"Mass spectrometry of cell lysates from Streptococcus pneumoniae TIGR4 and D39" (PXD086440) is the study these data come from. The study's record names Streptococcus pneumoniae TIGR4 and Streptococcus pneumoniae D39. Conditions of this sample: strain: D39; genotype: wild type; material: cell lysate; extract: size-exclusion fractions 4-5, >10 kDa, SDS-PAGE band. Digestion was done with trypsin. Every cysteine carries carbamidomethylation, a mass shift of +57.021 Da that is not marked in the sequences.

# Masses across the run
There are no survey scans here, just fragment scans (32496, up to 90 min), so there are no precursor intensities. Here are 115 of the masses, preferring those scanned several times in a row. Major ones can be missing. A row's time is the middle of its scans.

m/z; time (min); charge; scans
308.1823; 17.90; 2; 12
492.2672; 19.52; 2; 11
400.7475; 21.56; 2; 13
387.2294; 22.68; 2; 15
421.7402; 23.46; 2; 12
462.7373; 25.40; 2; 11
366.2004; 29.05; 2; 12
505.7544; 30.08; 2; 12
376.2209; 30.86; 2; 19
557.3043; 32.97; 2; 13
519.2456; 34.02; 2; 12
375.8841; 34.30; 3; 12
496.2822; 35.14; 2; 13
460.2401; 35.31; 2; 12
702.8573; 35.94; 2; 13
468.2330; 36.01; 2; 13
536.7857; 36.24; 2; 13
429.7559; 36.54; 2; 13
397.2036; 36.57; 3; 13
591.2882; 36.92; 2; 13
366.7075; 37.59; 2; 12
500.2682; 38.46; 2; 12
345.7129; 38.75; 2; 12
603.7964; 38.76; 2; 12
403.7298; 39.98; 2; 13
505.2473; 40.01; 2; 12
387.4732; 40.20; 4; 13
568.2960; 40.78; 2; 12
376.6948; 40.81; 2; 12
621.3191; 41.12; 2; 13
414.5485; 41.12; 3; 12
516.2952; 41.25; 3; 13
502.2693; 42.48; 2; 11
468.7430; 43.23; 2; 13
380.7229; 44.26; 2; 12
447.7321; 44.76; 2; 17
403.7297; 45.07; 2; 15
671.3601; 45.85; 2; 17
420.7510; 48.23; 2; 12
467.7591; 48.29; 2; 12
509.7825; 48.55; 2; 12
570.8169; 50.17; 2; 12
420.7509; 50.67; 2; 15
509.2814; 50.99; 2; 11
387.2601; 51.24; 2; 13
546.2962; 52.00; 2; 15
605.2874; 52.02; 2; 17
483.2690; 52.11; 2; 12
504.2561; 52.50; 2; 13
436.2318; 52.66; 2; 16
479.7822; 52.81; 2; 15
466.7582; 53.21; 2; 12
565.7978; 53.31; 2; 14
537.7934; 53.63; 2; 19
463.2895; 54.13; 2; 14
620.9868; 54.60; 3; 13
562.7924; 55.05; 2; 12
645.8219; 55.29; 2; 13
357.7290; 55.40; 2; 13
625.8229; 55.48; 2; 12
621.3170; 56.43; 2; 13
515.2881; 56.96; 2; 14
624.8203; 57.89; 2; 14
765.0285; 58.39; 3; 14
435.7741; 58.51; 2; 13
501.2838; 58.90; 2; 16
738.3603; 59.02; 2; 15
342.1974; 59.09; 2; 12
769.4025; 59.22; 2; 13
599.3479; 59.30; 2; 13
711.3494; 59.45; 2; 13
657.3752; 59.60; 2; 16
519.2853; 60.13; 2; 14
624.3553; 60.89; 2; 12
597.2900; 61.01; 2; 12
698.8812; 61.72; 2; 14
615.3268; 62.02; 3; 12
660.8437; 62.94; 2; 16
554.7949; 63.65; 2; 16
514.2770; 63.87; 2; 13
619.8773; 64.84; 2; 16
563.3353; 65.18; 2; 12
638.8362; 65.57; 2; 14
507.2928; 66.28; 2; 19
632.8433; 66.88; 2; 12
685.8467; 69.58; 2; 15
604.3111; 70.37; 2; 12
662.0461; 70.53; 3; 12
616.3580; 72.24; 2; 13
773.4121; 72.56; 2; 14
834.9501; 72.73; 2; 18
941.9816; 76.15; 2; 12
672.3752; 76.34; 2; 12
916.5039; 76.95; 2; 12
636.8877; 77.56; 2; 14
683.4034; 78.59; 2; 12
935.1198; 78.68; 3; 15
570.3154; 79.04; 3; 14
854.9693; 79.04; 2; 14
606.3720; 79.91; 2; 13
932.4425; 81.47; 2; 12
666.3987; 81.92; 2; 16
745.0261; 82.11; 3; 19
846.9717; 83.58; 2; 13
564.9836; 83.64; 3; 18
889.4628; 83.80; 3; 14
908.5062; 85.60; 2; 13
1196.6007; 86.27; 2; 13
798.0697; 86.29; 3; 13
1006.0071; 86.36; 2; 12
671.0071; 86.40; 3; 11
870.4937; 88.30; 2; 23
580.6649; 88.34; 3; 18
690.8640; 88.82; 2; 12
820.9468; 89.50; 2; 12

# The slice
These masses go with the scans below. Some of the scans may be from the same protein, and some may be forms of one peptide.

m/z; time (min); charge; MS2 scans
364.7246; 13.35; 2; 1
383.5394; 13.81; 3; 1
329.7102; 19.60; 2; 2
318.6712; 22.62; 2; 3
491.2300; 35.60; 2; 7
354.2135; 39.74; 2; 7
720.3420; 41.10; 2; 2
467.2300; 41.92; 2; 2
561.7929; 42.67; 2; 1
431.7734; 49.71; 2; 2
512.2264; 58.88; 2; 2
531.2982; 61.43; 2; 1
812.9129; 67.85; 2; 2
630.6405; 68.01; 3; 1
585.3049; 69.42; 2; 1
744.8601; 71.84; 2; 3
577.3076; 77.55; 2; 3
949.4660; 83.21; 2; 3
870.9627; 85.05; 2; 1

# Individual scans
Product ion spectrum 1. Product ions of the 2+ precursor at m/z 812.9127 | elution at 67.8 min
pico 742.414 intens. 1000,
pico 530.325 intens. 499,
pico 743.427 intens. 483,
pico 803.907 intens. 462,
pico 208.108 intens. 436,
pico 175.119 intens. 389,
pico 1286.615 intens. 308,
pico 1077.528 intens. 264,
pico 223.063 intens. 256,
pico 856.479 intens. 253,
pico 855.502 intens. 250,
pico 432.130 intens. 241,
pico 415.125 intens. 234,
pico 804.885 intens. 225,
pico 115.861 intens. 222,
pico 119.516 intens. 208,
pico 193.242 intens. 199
Suggested sequence: QPISDNDIPDIIER, 0.90
From: site-specific DNA-methyltransferase (adenine-specific) (SPD_0782, A0A0H2ZMF0)
Ion assignments:
  175.119 y1 +R
  530.325 y4 +IIE
  742.414 y6 +PD
  855.502 y7 +I
  1286.615 y11
  208.108 b2-H2O
  803.907 prec-H2O²⁺

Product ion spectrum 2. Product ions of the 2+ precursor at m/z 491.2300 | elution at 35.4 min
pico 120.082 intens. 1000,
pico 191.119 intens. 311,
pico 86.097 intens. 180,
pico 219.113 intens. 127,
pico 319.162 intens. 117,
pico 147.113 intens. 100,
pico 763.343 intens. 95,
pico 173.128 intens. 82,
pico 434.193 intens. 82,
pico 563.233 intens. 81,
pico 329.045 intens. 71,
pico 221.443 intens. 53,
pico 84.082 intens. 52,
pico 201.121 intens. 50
Suggested sequence: FASLEDGDK, 0.99
From: Peptide chain release factor 3 (prfC, Q04M39)
Ion assignments:
  147.113 y1 +K
  319.162 y3 +GD
  434.193 y4 +D
  563.233 y5 +E
  763.343 y7 +SL
  219.113 b2 +FA
  191.119 a2
  84.082 imm. K-NH3
  86.097 imm. L/I
  120.082 imm. F

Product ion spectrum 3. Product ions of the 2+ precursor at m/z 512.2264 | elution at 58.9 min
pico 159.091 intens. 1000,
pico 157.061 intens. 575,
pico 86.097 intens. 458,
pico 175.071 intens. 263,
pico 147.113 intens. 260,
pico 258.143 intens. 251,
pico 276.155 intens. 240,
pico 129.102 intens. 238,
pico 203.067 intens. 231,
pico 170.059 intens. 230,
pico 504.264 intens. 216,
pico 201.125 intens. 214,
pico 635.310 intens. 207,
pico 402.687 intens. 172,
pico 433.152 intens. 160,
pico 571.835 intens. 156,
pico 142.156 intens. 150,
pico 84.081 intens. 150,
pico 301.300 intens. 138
Suggested sequence: SDWMDIEK, 0.99
From: Peptide chain release factor 3 (prfC, Q04M39)
Ion assignments:
  147.113 y1 +K
  276.155 y2 +E
  504.264 y4 +DI
  635.310 y5 +M
  203.067 b2 +SD
  129.102 y1-H2O
  258.143 y2-H2O
  402.687 y6-NH3²⁺
  175.071 a2
  433.152 internal-DWM
  84.081 imm. K-NH3
  86.097 imm. L/I
  159.091 imm. W

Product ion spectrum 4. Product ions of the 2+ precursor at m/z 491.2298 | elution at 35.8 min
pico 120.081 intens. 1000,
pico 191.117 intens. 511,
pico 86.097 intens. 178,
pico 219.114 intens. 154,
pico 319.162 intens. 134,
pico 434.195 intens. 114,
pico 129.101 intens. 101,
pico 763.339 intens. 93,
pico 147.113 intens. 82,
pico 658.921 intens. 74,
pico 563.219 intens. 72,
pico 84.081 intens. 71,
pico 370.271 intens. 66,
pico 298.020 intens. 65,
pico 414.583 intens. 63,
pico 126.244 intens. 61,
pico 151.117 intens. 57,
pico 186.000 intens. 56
The same precursor as scan 2 and at about the same time. The peaks in common include scan 2's b2, y1, y3, y4 and y7.
Suggested sequence: FASLEDGDK, 0.99
From: Peptide chain release factor 3 (prfC, Q04M39)
Ion assignments:
  147.113 y1 +K
  319.162 y3 +GD
  434.195 y4 +D
  763.339 y7 +SLE
  219.114 b2 +FA
  129.101 y1-H2O
  191.117 a2
  84.081 imm. K-NH3
  86.097 imm. L/I
  120.081 imm. F

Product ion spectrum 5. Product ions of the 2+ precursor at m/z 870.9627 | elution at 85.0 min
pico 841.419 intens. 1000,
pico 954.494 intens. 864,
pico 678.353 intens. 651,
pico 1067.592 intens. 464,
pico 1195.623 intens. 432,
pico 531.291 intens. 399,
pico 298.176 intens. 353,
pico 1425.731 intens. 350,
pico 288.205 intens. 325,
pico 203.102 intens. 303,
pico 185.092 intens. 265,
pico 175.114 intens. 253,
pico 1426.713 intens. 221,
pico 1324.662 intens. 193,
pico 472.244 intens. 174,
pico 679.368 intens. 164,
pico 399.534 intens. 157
Suggested sequence: TTITEQLLYFGGEIR, 0.99
From: Peptide chain release factor 3 (prfC, Q04M39)
Ion assignments:
  288.205 y2 +IR
  531.291 y5 +GGE
  678.353 y6 +F
  841.419 y7 +Y
  954.494 y8 +L
  1067.592 y9 +L
  1195.623 y10 +Q
  1425.731 y12 +TE
  203.102 b2 +TT
  1324.662 b12
  185.092 b2-H2O
  298.176 b3-H2O

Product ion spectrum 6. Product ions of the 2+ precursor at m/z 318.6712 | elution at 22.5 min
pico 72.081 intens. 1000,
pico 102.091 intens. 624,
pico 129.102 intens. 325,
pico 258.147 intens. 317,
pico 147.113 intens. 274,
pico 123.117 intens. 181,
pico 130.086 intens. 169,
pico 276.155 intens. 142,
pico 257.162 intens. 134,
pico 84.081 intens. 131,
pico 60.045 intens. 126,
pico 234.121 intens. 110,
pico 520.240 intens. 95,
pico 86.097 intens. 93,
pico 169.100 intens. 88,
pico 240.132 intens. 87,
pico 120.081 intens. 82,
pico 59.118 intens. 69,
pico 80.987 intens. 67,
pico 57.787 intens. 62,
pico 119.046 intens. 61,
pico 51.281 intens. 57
Suggested sequence: none found

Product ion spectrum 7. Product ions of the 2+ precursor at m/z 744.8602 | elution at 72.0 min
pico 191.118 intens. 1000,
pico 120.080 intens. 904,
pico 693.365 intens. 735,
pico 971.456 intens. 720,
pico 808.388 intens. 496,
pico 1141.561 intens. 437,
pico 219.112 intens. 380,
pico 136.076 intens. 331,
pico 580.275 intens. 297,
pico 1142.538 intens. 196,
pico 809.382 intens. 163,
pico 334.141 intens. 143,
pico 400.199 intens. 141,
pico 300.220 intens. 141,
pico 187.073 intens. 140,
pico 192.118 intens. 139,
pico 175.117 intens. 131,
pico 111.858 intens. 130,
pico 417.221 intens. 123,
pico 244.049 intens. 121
Suggested sequence: AFEGLYDLYNQR, 0.99
From: Peptide chain release factor 3 (prfC, Q04M39)
Ion assignments:
  175.117 y1 +R
  417.221 y3 +NQ
  580.275 y4 +Y
  693.365 y5 +L
  808.388 y6 +D
  971.456 y7 +Y
  1141.561 y9 +GL
  219.112 b2 +AF
  400.199 y3-NH3
  191.118 a2
  334.141 internal-FEG
  120.080 imm. F
  136.076 imm. Y
  192.118 a2+i

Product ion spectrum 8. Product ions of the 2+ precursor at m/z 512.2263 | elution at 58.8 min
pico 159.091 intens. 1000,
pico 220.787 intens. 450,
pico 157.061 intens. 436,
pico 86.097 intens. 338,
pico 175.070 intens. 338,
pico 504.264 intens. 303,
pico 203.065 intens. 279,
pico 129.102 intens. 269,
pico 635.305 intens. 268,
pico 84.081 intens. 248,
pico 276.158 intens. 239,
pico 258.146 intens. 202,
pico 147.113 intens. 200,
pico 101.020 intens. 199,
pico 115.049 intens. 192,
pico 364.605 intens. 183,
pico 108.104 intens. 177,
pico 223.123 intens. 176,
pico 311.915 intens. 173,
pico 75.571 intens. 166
The same precursor as scan 3 and at about the same time. Recurring here: scan 3's b2, y1, y2, y4 and y5.
Suggested sequence: SDWMDIEK, 0.99
From: Peptide chain release factor 3 (prfC, Q04M39)
Ion assignments:
  147.113 y1 +K
  276.158 y2 +E
  504.264 y4 +DI
  635.305 y5 +M
  203.065 b2 +SD
  129.102 y1-H2O
  258.146 y2-H2O
  175.070 a2
  84.081 imm. K-NH3
  86.097 imm. L/I
  159.091 imm. W

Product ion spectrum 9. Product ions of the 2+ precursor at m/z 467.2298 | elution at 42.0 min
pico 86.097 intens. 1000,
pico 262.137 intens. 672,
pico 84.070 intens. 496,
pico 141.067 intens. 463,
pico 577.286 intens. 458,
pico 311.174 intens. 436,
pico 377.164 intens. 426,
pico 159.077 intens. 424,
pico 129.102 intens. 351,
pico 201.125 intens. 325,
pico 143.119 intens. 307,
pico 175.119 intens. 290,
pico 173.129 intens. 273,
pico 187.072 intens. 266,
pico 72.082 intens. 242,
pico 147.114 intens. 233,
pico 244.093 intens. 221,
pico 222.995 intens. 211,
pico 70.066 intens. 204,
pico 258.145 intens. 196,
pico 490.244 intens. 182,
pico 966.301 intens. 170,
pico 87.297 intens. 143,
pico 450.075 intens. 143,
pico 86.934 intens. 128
Suggested sequence: ADGLSLDDK, 0.99
From: site-specific DNA-methyltransferase (adenine-specific) (SPD_0782, A0A0H2ZMF0)
Ion assignments:
  147.114 y1 +K
  262.137 y2 +D
  377.164 y3 +D
  490.244 y4 +L
  577.286 y5 +S
  187.072 b2 +AD
  244.093 b3 +G
  129.102 y1-H2O
  159.077 a2
  173.129 internal-LS-CO
  201.125 internal-LS
  258.145 internal-GLS
  86.097 imm. L/I

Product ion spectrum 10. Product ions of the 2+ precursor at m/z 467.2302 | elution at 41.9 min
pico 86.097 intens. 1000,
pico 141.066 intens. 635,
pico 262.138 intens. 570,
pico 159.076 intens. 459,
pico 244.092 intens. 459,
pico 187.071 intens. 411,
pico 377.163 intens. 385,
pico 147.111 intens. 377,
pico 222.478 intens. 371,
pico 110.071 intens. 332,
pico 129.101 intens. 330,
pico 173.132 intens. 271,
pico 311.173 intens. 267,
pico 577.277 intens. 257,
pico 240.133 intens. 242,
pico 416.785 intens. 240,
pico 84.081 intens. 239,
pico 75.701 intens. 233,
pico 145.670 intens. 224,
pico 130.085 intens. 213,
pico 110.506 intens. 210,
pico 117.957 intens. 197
The same precursor as scan 9 and at about the same time. The peaks in common include that scan's b2, b3, y1, y2, y3 and y5.
Suggested sequence: ADGLSLDDK, 0.99
From: site-specific DNA-methyltransferase (adenine-specific) (SPD_0782, A0A0H2ZMF0)
Ion assignments:
  147.111 y1 +K
  262.138 y2 +D
  377.163 y3 +D
  577.277 y5 +SL
  187.071 b2 +AD
  244.092 b3 +G
  129.101 y1-H2O
  130.085 y1-NH3
  159.076 a2
  84.081 imm. K-NH3
  86.097 imm. L/I

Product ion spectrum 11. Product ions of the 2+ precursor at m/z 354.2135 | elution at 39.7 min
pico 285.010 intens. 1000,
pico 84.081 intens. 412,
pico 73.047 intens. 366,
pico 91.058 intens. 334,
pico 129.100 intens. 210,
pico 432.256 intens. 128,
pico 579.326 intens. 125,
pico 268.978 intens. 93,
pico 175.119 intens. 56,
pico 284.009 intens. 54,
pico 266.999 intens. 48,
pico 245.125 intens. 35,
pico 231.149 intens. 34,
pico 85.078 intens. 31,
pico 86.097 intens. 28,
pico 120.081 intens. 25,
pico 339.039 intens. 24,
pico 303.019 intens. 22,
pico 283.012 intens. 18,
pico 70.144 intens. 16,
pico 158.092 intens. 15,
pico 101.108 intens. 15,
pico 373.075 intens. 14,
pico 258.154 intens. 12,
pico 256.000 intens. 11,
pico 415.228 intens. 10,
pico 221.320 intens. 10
Suggested sequence: none found

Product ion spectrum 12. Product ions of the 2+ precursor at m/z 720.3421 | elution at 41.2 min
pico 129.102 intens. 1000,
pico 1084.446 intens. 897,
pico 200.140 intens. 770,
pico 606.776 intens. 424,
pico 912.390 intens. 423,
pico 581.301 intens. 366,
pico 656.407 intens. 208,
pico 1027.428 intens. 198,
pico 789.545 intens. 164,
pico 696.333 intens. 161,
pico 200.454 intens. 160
Suggested sequence: NLKGDTDDTAFSR, 0.99
From: site-specific DNA-methyltransferase (adenine-specific) (SPD_0782, A0A0H2ZMF0)
Ion assignments:
  581.301 y5
  696.333 y6 +D
  912.390 y8 +TD
  1027.428 y9 +D
  1084.446 y10 +G
  606.776 y11²⁺ +K
  200.140 a2

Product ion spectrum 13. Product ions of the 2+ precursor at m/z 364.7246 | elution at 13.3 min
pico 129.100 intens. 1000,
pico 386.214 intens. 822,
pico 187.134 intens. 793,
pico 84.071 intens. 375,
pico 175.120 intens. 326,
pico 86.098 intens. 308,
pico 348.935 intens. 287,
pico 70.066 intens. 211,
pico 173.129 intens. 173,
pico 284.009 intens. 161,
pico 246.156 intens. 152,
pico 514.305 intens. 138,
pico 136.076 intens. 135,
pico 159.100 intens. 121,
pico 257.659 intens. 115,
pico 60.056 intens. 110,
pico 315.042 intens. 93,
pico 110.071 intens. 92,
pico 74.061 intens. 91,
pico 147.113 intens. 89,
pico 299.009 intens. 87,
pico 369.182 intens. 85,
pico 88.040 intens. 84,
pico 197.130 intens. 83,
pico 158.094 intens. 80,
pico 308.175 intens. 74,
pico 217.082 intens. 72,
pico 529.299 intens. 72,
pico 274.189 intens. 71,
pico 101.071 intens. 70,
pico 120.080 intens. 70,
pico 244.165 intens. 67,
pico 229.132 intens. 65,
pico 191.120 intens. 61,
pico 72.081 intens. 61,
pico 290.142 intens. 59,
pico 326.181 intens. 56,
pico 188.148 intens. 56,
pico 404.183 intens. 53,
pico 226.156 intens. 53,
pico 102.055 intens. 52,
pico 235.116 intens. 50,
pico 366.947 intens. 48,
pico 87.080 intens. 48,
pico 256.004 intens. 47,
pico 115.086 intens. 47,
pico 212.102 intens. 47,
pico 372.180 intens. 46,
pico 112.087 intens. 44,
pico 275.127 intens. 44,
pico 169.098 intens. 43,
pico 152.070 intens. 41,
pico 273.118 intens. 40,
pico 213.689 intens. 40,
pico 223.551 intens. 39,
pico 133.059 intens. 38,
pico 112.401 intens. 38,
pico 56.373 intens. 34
Suggested sequence: TLKPGGR, 0.80
From: site-specific DNA-methyltransferase (adenine-specific) (SPD_0782, A0A0H2ZMF0), if the peptide is right
Ion assignments:
  175.120 y1 +R
  386.214 y4 +PGG
  514.305 y5 +K
  257.659 y5²⁺
  158.094 y1-NH3
  369.182 y4-NH3
  197.130 b2-H2O
  74.061 a1
  212.102 internal-PGG
  70.066 imm. P
  86.098 imm. L/I
  112.087 imm. R-NH3

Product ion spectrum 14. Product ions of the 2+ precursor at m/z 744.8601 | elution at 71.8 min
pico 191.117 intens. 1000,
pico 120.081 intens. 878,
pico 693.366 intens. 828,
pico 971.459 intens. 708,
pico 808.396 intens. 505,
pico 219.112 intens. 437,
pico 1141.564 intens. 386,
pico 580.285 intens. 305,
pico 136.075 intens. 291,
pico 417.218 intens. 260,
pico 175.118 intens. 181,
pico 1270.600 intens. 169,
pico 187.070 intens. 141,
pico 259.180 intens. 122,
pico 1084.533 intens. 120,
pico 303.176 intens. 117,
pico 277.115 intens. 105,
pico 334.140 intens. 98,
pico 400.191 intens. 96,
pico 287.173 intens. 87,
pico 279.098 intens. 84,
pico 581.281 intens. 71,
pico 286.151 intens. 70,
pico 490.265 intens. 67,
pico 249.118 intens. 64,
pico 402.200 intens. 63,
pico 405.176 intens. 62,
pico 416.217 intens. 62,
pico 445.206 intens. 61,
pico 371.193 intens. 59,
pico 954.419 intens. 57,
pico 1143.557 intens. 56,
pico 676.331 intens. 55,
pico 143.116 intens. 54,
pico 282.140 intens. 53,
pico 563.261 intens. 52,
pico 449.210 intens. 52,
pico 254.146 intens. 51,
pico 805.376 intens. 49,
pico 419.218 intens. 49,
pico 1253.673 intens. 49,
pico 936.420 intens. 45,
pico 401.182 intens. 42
The same precursor as scan 7 and at about the same time. Shared peaks include that scan's b2, y1, y3, y4, y5, y6, y7 and y9.
Suggested sequence: AFEGLYDLYNQR, 0.99
From: Peptide chain release factor 3 (prfC, Q04M39)
Ion assignments:
  175.118 y1 +R
  303.176 y2 +Q
  417.218 y3 +N
  580.285 y4 +Y
  693.366 y5 +L
  808.396 y6 +D
  971.459 y7 +Y
  1084.533 y8 +L
  1141.564 y9 +G
  1270.600 y10 +E
  219.112 b2 +AF
  405.176 b4 +EG
  286.151 y2-NH3
  400.191 y3-NH3
  563.261 y4-NH3
  676.331 y5-NH3
  954.419 y7-NH3
  191.117 a2
  187.070 internal-EG
  277.115 internal-FE
  279.098 internal-YD
  334.140 internal-FEG
  120.081 imm. F
  136.075 imm. Y

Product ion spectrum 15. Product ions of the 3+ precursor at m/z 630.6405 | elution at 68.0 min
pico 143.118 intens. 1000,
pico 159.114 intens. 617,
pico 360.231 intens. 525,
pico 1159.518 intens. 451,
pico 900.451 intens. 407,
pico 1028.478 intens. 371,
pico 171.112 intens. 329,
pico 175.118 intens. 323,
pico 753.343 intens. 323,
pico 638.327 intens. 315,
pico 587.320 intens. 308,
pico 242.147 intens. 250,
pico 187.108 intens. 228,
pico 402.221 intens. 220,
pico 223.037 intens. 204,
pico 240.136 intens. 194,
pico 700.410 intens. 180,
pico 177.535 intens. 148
Suggested sequence: GISVTSSVMQFDYDGKR, 0.90
From: Peptide chain release factor 3 (prfC, Q04M39)
Ion assignments:
  175.118 y1 +R
  360.231 y3 +GK
  638.327 y5 +YD
  753.343 y6 +D
  1028.478 y8 +QF
  1159.518 y9 +M
  171.112 b2 +GI
  240.136 b3-H2O
  143.118 a2
  187.108 internal-SV

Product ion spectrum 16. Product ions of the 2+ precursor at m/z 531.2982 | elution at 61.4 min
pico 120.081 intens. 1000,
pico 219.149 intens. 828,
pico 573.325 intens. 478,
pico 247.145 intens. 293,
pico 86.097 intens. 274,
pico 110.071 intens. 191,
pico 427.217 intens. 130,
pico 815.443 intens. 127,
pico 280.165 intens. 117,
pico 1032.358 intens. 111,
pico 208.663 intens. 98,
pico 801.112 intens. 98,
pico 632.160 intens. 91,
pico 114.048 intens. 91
Suggested sequence: FVLEPSIEK, 0.90
From: Ribitol-5-phosphate cytidylyltransferase (tarI, Q04K52)
Ion assignments:
  573.325 y5
  815.443 y7 +LE
  247.145 b2 +FV
  219.149 a2
  427.217 internal-LEPS
  86.097 imm. L/I
  120.081 imm. F

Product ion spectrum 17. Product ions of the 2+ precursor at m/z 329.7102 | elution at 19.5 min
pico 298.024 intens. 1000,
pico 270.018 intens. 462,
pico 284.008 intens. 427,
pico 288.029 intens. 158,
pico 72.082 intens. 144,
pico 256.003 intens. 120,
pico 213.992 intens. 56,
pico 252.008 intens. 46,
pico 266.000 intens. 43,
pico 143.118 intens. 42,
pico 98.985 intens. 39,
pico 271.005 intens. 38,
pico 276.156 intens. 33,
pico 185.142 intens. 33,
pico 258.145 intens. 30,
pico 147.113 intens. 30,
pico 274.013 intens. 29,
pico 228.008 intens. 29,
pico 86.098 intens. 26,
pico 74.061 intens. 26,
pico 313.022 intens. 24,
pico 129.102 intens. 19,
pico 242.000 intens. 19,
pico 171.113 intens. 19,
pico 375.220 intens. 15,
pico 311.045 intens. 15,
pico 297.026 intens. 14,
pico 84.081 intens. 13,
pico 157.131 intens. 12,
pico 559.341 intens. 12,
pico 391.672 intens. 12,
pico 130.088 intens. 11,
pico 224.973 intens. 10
Suggested sequence: unknown

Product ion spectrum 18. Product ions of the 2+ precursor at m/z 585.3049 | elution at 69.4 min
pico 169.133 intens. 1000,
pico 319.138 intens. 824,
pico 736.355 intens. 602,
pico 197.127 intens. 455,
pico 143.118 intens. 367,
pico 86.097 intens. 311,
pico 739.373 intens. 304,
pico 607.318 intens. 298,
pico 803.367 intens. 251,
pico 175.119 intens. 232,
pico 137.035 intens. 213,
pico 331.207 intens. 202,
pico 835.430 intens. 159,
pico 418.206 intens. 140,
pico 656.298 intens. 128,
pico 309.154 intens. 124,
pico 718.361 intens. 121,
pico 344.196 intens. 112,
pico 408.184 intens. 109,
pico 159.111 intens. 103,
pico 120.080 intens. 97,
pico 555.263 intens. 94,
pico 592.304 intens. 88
Suggested sequence: GIPVFTFM(+15.99)NK, 0.90
From: Peptide chain release factor 3 (prfC, Q04M39)
Ion assignments:
  408.184 y3 +M(+15.99)NK
  555.263 y4 +F
  656.298 y5 +T
  803.367 y6 +F
  739.373 y6-CH4SO
  143.118 a2
  344.196 internal-PVF
  86.097 imm. L/I
  120.080 imm. F

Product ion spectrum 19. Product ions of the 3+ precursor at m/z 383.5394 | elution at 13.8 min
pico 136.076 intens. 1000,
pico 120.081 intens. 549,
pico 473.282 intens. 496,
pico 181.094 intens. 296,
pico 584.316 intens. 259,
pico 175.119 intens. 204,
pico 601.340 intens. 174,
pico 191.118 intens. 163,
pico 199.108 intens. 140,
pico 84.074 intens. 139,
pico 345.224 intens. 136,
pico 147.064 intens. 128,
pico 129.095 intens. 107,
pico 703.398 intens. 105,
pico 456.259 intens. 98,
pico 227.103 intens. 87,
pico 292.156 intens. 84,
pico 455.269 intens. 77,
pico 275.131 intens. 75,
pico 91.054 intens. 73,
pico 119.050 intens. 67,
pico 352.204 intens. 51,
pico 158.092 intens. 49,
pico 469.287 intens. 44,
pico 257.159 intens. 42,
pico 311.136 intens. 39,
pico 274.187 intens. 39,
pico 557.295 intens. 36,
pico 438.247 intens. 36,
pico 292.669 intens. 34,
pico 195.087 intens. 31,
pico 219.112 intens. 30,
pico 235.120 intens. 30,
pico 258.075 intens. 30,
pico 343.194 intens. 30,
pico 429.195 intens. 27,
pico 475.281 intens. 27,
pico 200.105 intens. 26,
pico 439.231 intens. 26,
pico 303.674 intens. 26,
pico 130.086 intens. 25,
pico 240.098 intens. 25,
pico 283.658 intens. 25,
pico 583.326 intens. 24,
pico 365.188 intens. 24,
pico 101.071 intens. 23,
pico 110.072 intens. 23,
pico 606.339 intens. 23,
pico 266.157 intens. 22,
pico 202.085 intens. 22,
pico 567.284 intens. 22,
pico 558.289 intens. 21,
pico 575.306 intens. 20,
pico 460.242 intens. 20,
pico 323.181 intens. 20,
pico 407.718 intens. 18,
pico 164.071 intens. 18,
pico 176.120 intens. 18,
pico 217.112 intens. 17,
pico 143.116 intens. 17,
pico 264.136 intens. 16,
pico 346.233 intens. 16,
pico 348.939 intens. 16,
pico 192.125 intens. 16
Suggested sequence: FAPEPHGHKK via the M+1 peak, 0.45
From: Peptide chain release factor 3 (prfC, Q04M39), if the peptide is right
Ion assignments:
  469.287 y4
  606.339 y5 +H
  303.674 y5²⁺
  703.398 y6 +P
  352.204 y6²⁺
  219.112 b2 +FA
  130.086 y1-NH3
  407.718 y7-H2O²⁺
  191.118 a2
  110.072 imm. H
  120.081 imm. F

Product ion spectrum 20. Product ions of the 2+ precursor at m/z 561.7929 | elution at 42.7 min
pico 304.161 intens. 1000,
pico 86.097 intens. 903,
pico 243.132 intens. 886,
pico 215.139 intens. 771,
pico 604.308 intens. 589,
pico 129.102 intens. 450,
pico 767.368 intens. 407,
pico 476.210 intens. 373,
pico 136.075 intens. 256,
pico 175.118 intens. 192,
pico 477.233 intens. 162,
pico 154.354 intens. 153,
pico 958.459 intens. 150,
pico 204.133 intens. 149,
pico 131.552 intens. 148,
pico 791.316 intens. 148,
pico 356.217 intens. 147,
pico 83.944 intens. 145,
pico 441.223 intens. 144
Suggested sequence: LELYKGDER, 0.99
From: Peptide chain release factor 3 (prfC, Q04M39)
Ion assignments:
  175.118 y1 +R
  304.161 y2 +E
  476.210 y4 +GD
  604.308 y5 +K
  767.368 y6 +Y
  243.132 b2 +LE
  356.217 b3 +L
  215.139 a2
  86.097 imm. L/I
  136.075 imm. Y

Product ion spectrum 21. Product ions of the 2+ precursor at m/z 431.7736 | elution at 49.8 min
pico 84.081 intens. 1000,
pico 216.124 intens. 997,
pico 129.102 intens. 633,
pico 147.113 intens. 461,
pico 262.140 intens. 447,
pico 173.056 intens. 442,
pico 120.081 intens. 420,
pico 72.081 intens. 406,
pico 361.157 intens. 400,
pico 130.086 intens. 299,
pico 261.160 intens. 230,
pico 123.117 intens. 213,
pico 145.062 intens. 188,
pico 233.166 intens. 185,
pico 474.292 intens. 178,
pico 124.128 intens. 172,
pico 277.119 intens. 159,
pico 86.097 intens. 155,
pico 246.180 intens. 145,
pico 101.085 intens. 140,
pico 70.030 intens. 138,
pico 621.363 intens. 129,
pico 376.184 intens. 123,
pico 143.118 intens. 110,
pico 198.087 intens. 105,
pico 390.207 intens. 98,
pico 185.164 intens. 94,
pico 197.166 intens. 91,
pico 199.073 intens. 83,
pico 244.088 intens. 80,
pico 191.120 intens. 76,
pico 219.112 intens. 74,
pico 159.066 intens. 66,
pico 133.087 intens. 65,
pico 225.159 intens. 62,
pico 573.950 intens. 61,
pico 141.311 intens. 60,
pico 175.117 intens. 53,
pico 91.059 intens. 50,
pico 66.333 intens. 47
Suggested sequence: KLFEVVK, 0.65 or LKFLVDK, 0.05
More than one sequence is compatible with the scan.
From: Peptide chain release factor 3 (prfC, Q04M39), if the peptide is right
Ion assignments for the leading candidate:
  147.113 y1 +K
  246.180 y2 +V
  474.292 y4 +EV
  621.363 y5 +F
  129.102 y1-H2O
  130.086 y1-NH3
  225.159 b2-NH3
  376.184 internal-FEV
  72.081 imm. V
  84.081 imm. K-NH3
  86.097 imm. L/I
  120.081 imm. F

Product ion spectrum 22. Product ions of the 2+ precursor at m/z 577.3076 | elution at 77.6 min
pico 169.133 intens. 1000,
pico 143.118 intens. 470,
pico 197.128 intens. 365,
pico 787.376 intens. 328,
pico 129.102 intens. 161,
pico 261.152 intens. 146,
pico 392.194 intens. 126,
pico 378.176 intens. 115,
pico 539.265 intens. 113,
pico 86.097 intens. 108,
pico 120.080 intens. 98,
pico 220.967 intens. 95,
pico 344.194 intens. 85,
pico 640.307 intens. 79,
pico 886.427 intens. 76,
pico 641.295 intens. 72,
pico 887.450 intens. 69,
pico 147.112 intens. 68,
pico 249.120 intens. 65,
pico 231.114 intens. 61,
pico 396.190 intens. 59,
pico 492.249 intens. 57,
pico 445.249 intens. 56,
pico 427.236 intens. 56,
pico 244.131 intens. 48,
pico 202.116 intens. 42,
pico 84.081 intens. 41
Compared with scan 18, the neutral mass is about 15.99 Da lighter. Moved by the same mass: that scan's y3 to 392.194, y4 to 539.265, y5 to 640.307, y6 to 787.376.
Suggested sequence: GIPVFTFMNK, 0.99
From: Peptide chain release factor 3 (prfC, Q04M39)
Ion assignments:
  147.112 y1 +K
  261.152 y2 +N
  392.194 y3 +M
  539.265 y4 +F
  640.307 y5 +T
  787.376 y6 +F
  492.249 y8²⁺ +PV
  129.102 y1-H2O
  143.118 a2
  169.133 internal-PV-CO
  197.128 internal-PV
  249.120 internal-FT
  344.194 internal-PVF
  378.176 internal-FTF-H2O
  396.190 internal-FTF
  84.081 imm. K-NH3
  86.097 imm. L/I
  120.080 imm. F

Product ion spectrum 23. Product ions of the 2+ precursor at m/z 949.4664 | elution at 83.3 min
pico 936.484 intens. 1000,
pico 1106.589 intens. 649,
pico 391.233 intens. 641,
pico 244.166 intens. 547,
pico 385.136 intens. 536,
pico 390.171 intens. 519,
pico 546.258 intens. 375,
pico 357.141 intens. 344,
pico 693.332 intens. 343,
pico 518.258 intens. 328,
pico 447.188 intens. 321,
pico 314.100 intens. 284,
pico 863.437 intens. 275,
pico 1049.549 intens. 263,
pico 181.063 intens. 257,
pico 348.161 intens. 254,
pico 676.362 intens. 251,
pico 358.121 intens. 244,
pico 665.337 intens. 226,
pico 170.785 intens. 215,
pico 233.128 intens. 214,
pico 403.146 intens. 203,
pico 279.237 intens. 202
Suggested sequence: ESDAEFLGIPYEGVFPK, 0.90
From: site-specific DNA-methyltransferase (adenine-specific) (SPD_0782, A0A0H2ZMF0)
Ion assignments:
  244.166 y2 +PK
  391.233 y3 +F
  676.362 y6 +EGV
  936.484 y8 +PY
  1106.589 y10 +GI
  403.146 b4
  314.100 b3-H2O
  385.136 b4-H2O
  447.188 internal-PYEG
  546.258 internal-PYEGV

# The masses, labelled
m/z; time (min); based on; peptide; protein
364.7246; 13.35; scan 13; TLKPGGR (uncertain); site-specific DNA-methyltransferase (adenine-specific) (A0A0H2ZMF0), if the peptide is right
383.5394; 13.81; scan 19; FAPEPHGHKK via the M+1 peak (only a guess); prfC, if the peptide is right
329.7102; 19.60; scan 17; no label; -
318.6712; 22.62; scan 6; no label; -
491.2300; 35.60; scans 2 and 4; FASLEDGDK; prfC
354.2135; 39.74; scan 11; no label; -
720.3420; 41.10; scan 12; NLKGDTDDTAFSR; site-specific DNA-methyltransferase (adenine-specific) (A0A0H2ZMF0)
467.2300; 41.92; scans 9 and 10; ADGLSLDDK; site-specific DNA-methyltransferase (adenine-specific) (A0A0H2ZMF0)
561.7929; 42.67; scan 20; LELYKGDER; prfC
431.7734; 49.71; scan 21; KLFEVVK (uncertain); prfC, if the peptide is right
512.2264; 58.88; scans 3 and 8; SDWMDIEK; prfC
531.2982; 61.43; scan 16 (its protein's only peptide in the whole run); FVLEPSIEK; tarI (rests on one peptide)
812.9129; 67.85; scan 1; QPISDNDIPDIIER; site-specific DNA-methyltransferase (adenine-specific) (A0A0H2ZMF0)
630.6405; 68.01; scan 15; GISVTSSVMQFDYDGKR; prfC
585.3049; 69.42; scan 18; GIPVFTFM(+15.99)NK; prfC
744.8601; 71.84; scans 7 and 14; AFEGLYDLYNQR; prfC
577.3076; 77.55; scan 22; GIPVFTFMNK; prfC
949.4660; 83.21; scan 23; ESDAEFLGIPYEGVFPK; site-specific DNA-methyltransferase (adenine-specific) (A0A0H2ZMF0)
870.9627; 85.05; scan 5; TTITEQLLYFGGEIR; prfC

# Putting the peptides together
- Scans 1, 9, 10, 12 and 23: 4 peptides of site-specific DNA-methyltransferase (adenine-specific) (SPD_0782, A0A0H2ZMF0). These scans cover residues 49-65, 98-110, 399-407 and 409-422 of its 497 residues. Scan 13 may belong here too.
- Scans 2, 3, 4, 5, 7, 8, 14, 15, 18, 20 and 22: 7 peptides of Peptide chain release factor 3 (prfC, Q04M39). These scans cover residues 24-38, 54-61, 64-80, 131-140 and 175-204 of its 514 residues. Scans 19 and 21 may belong here too.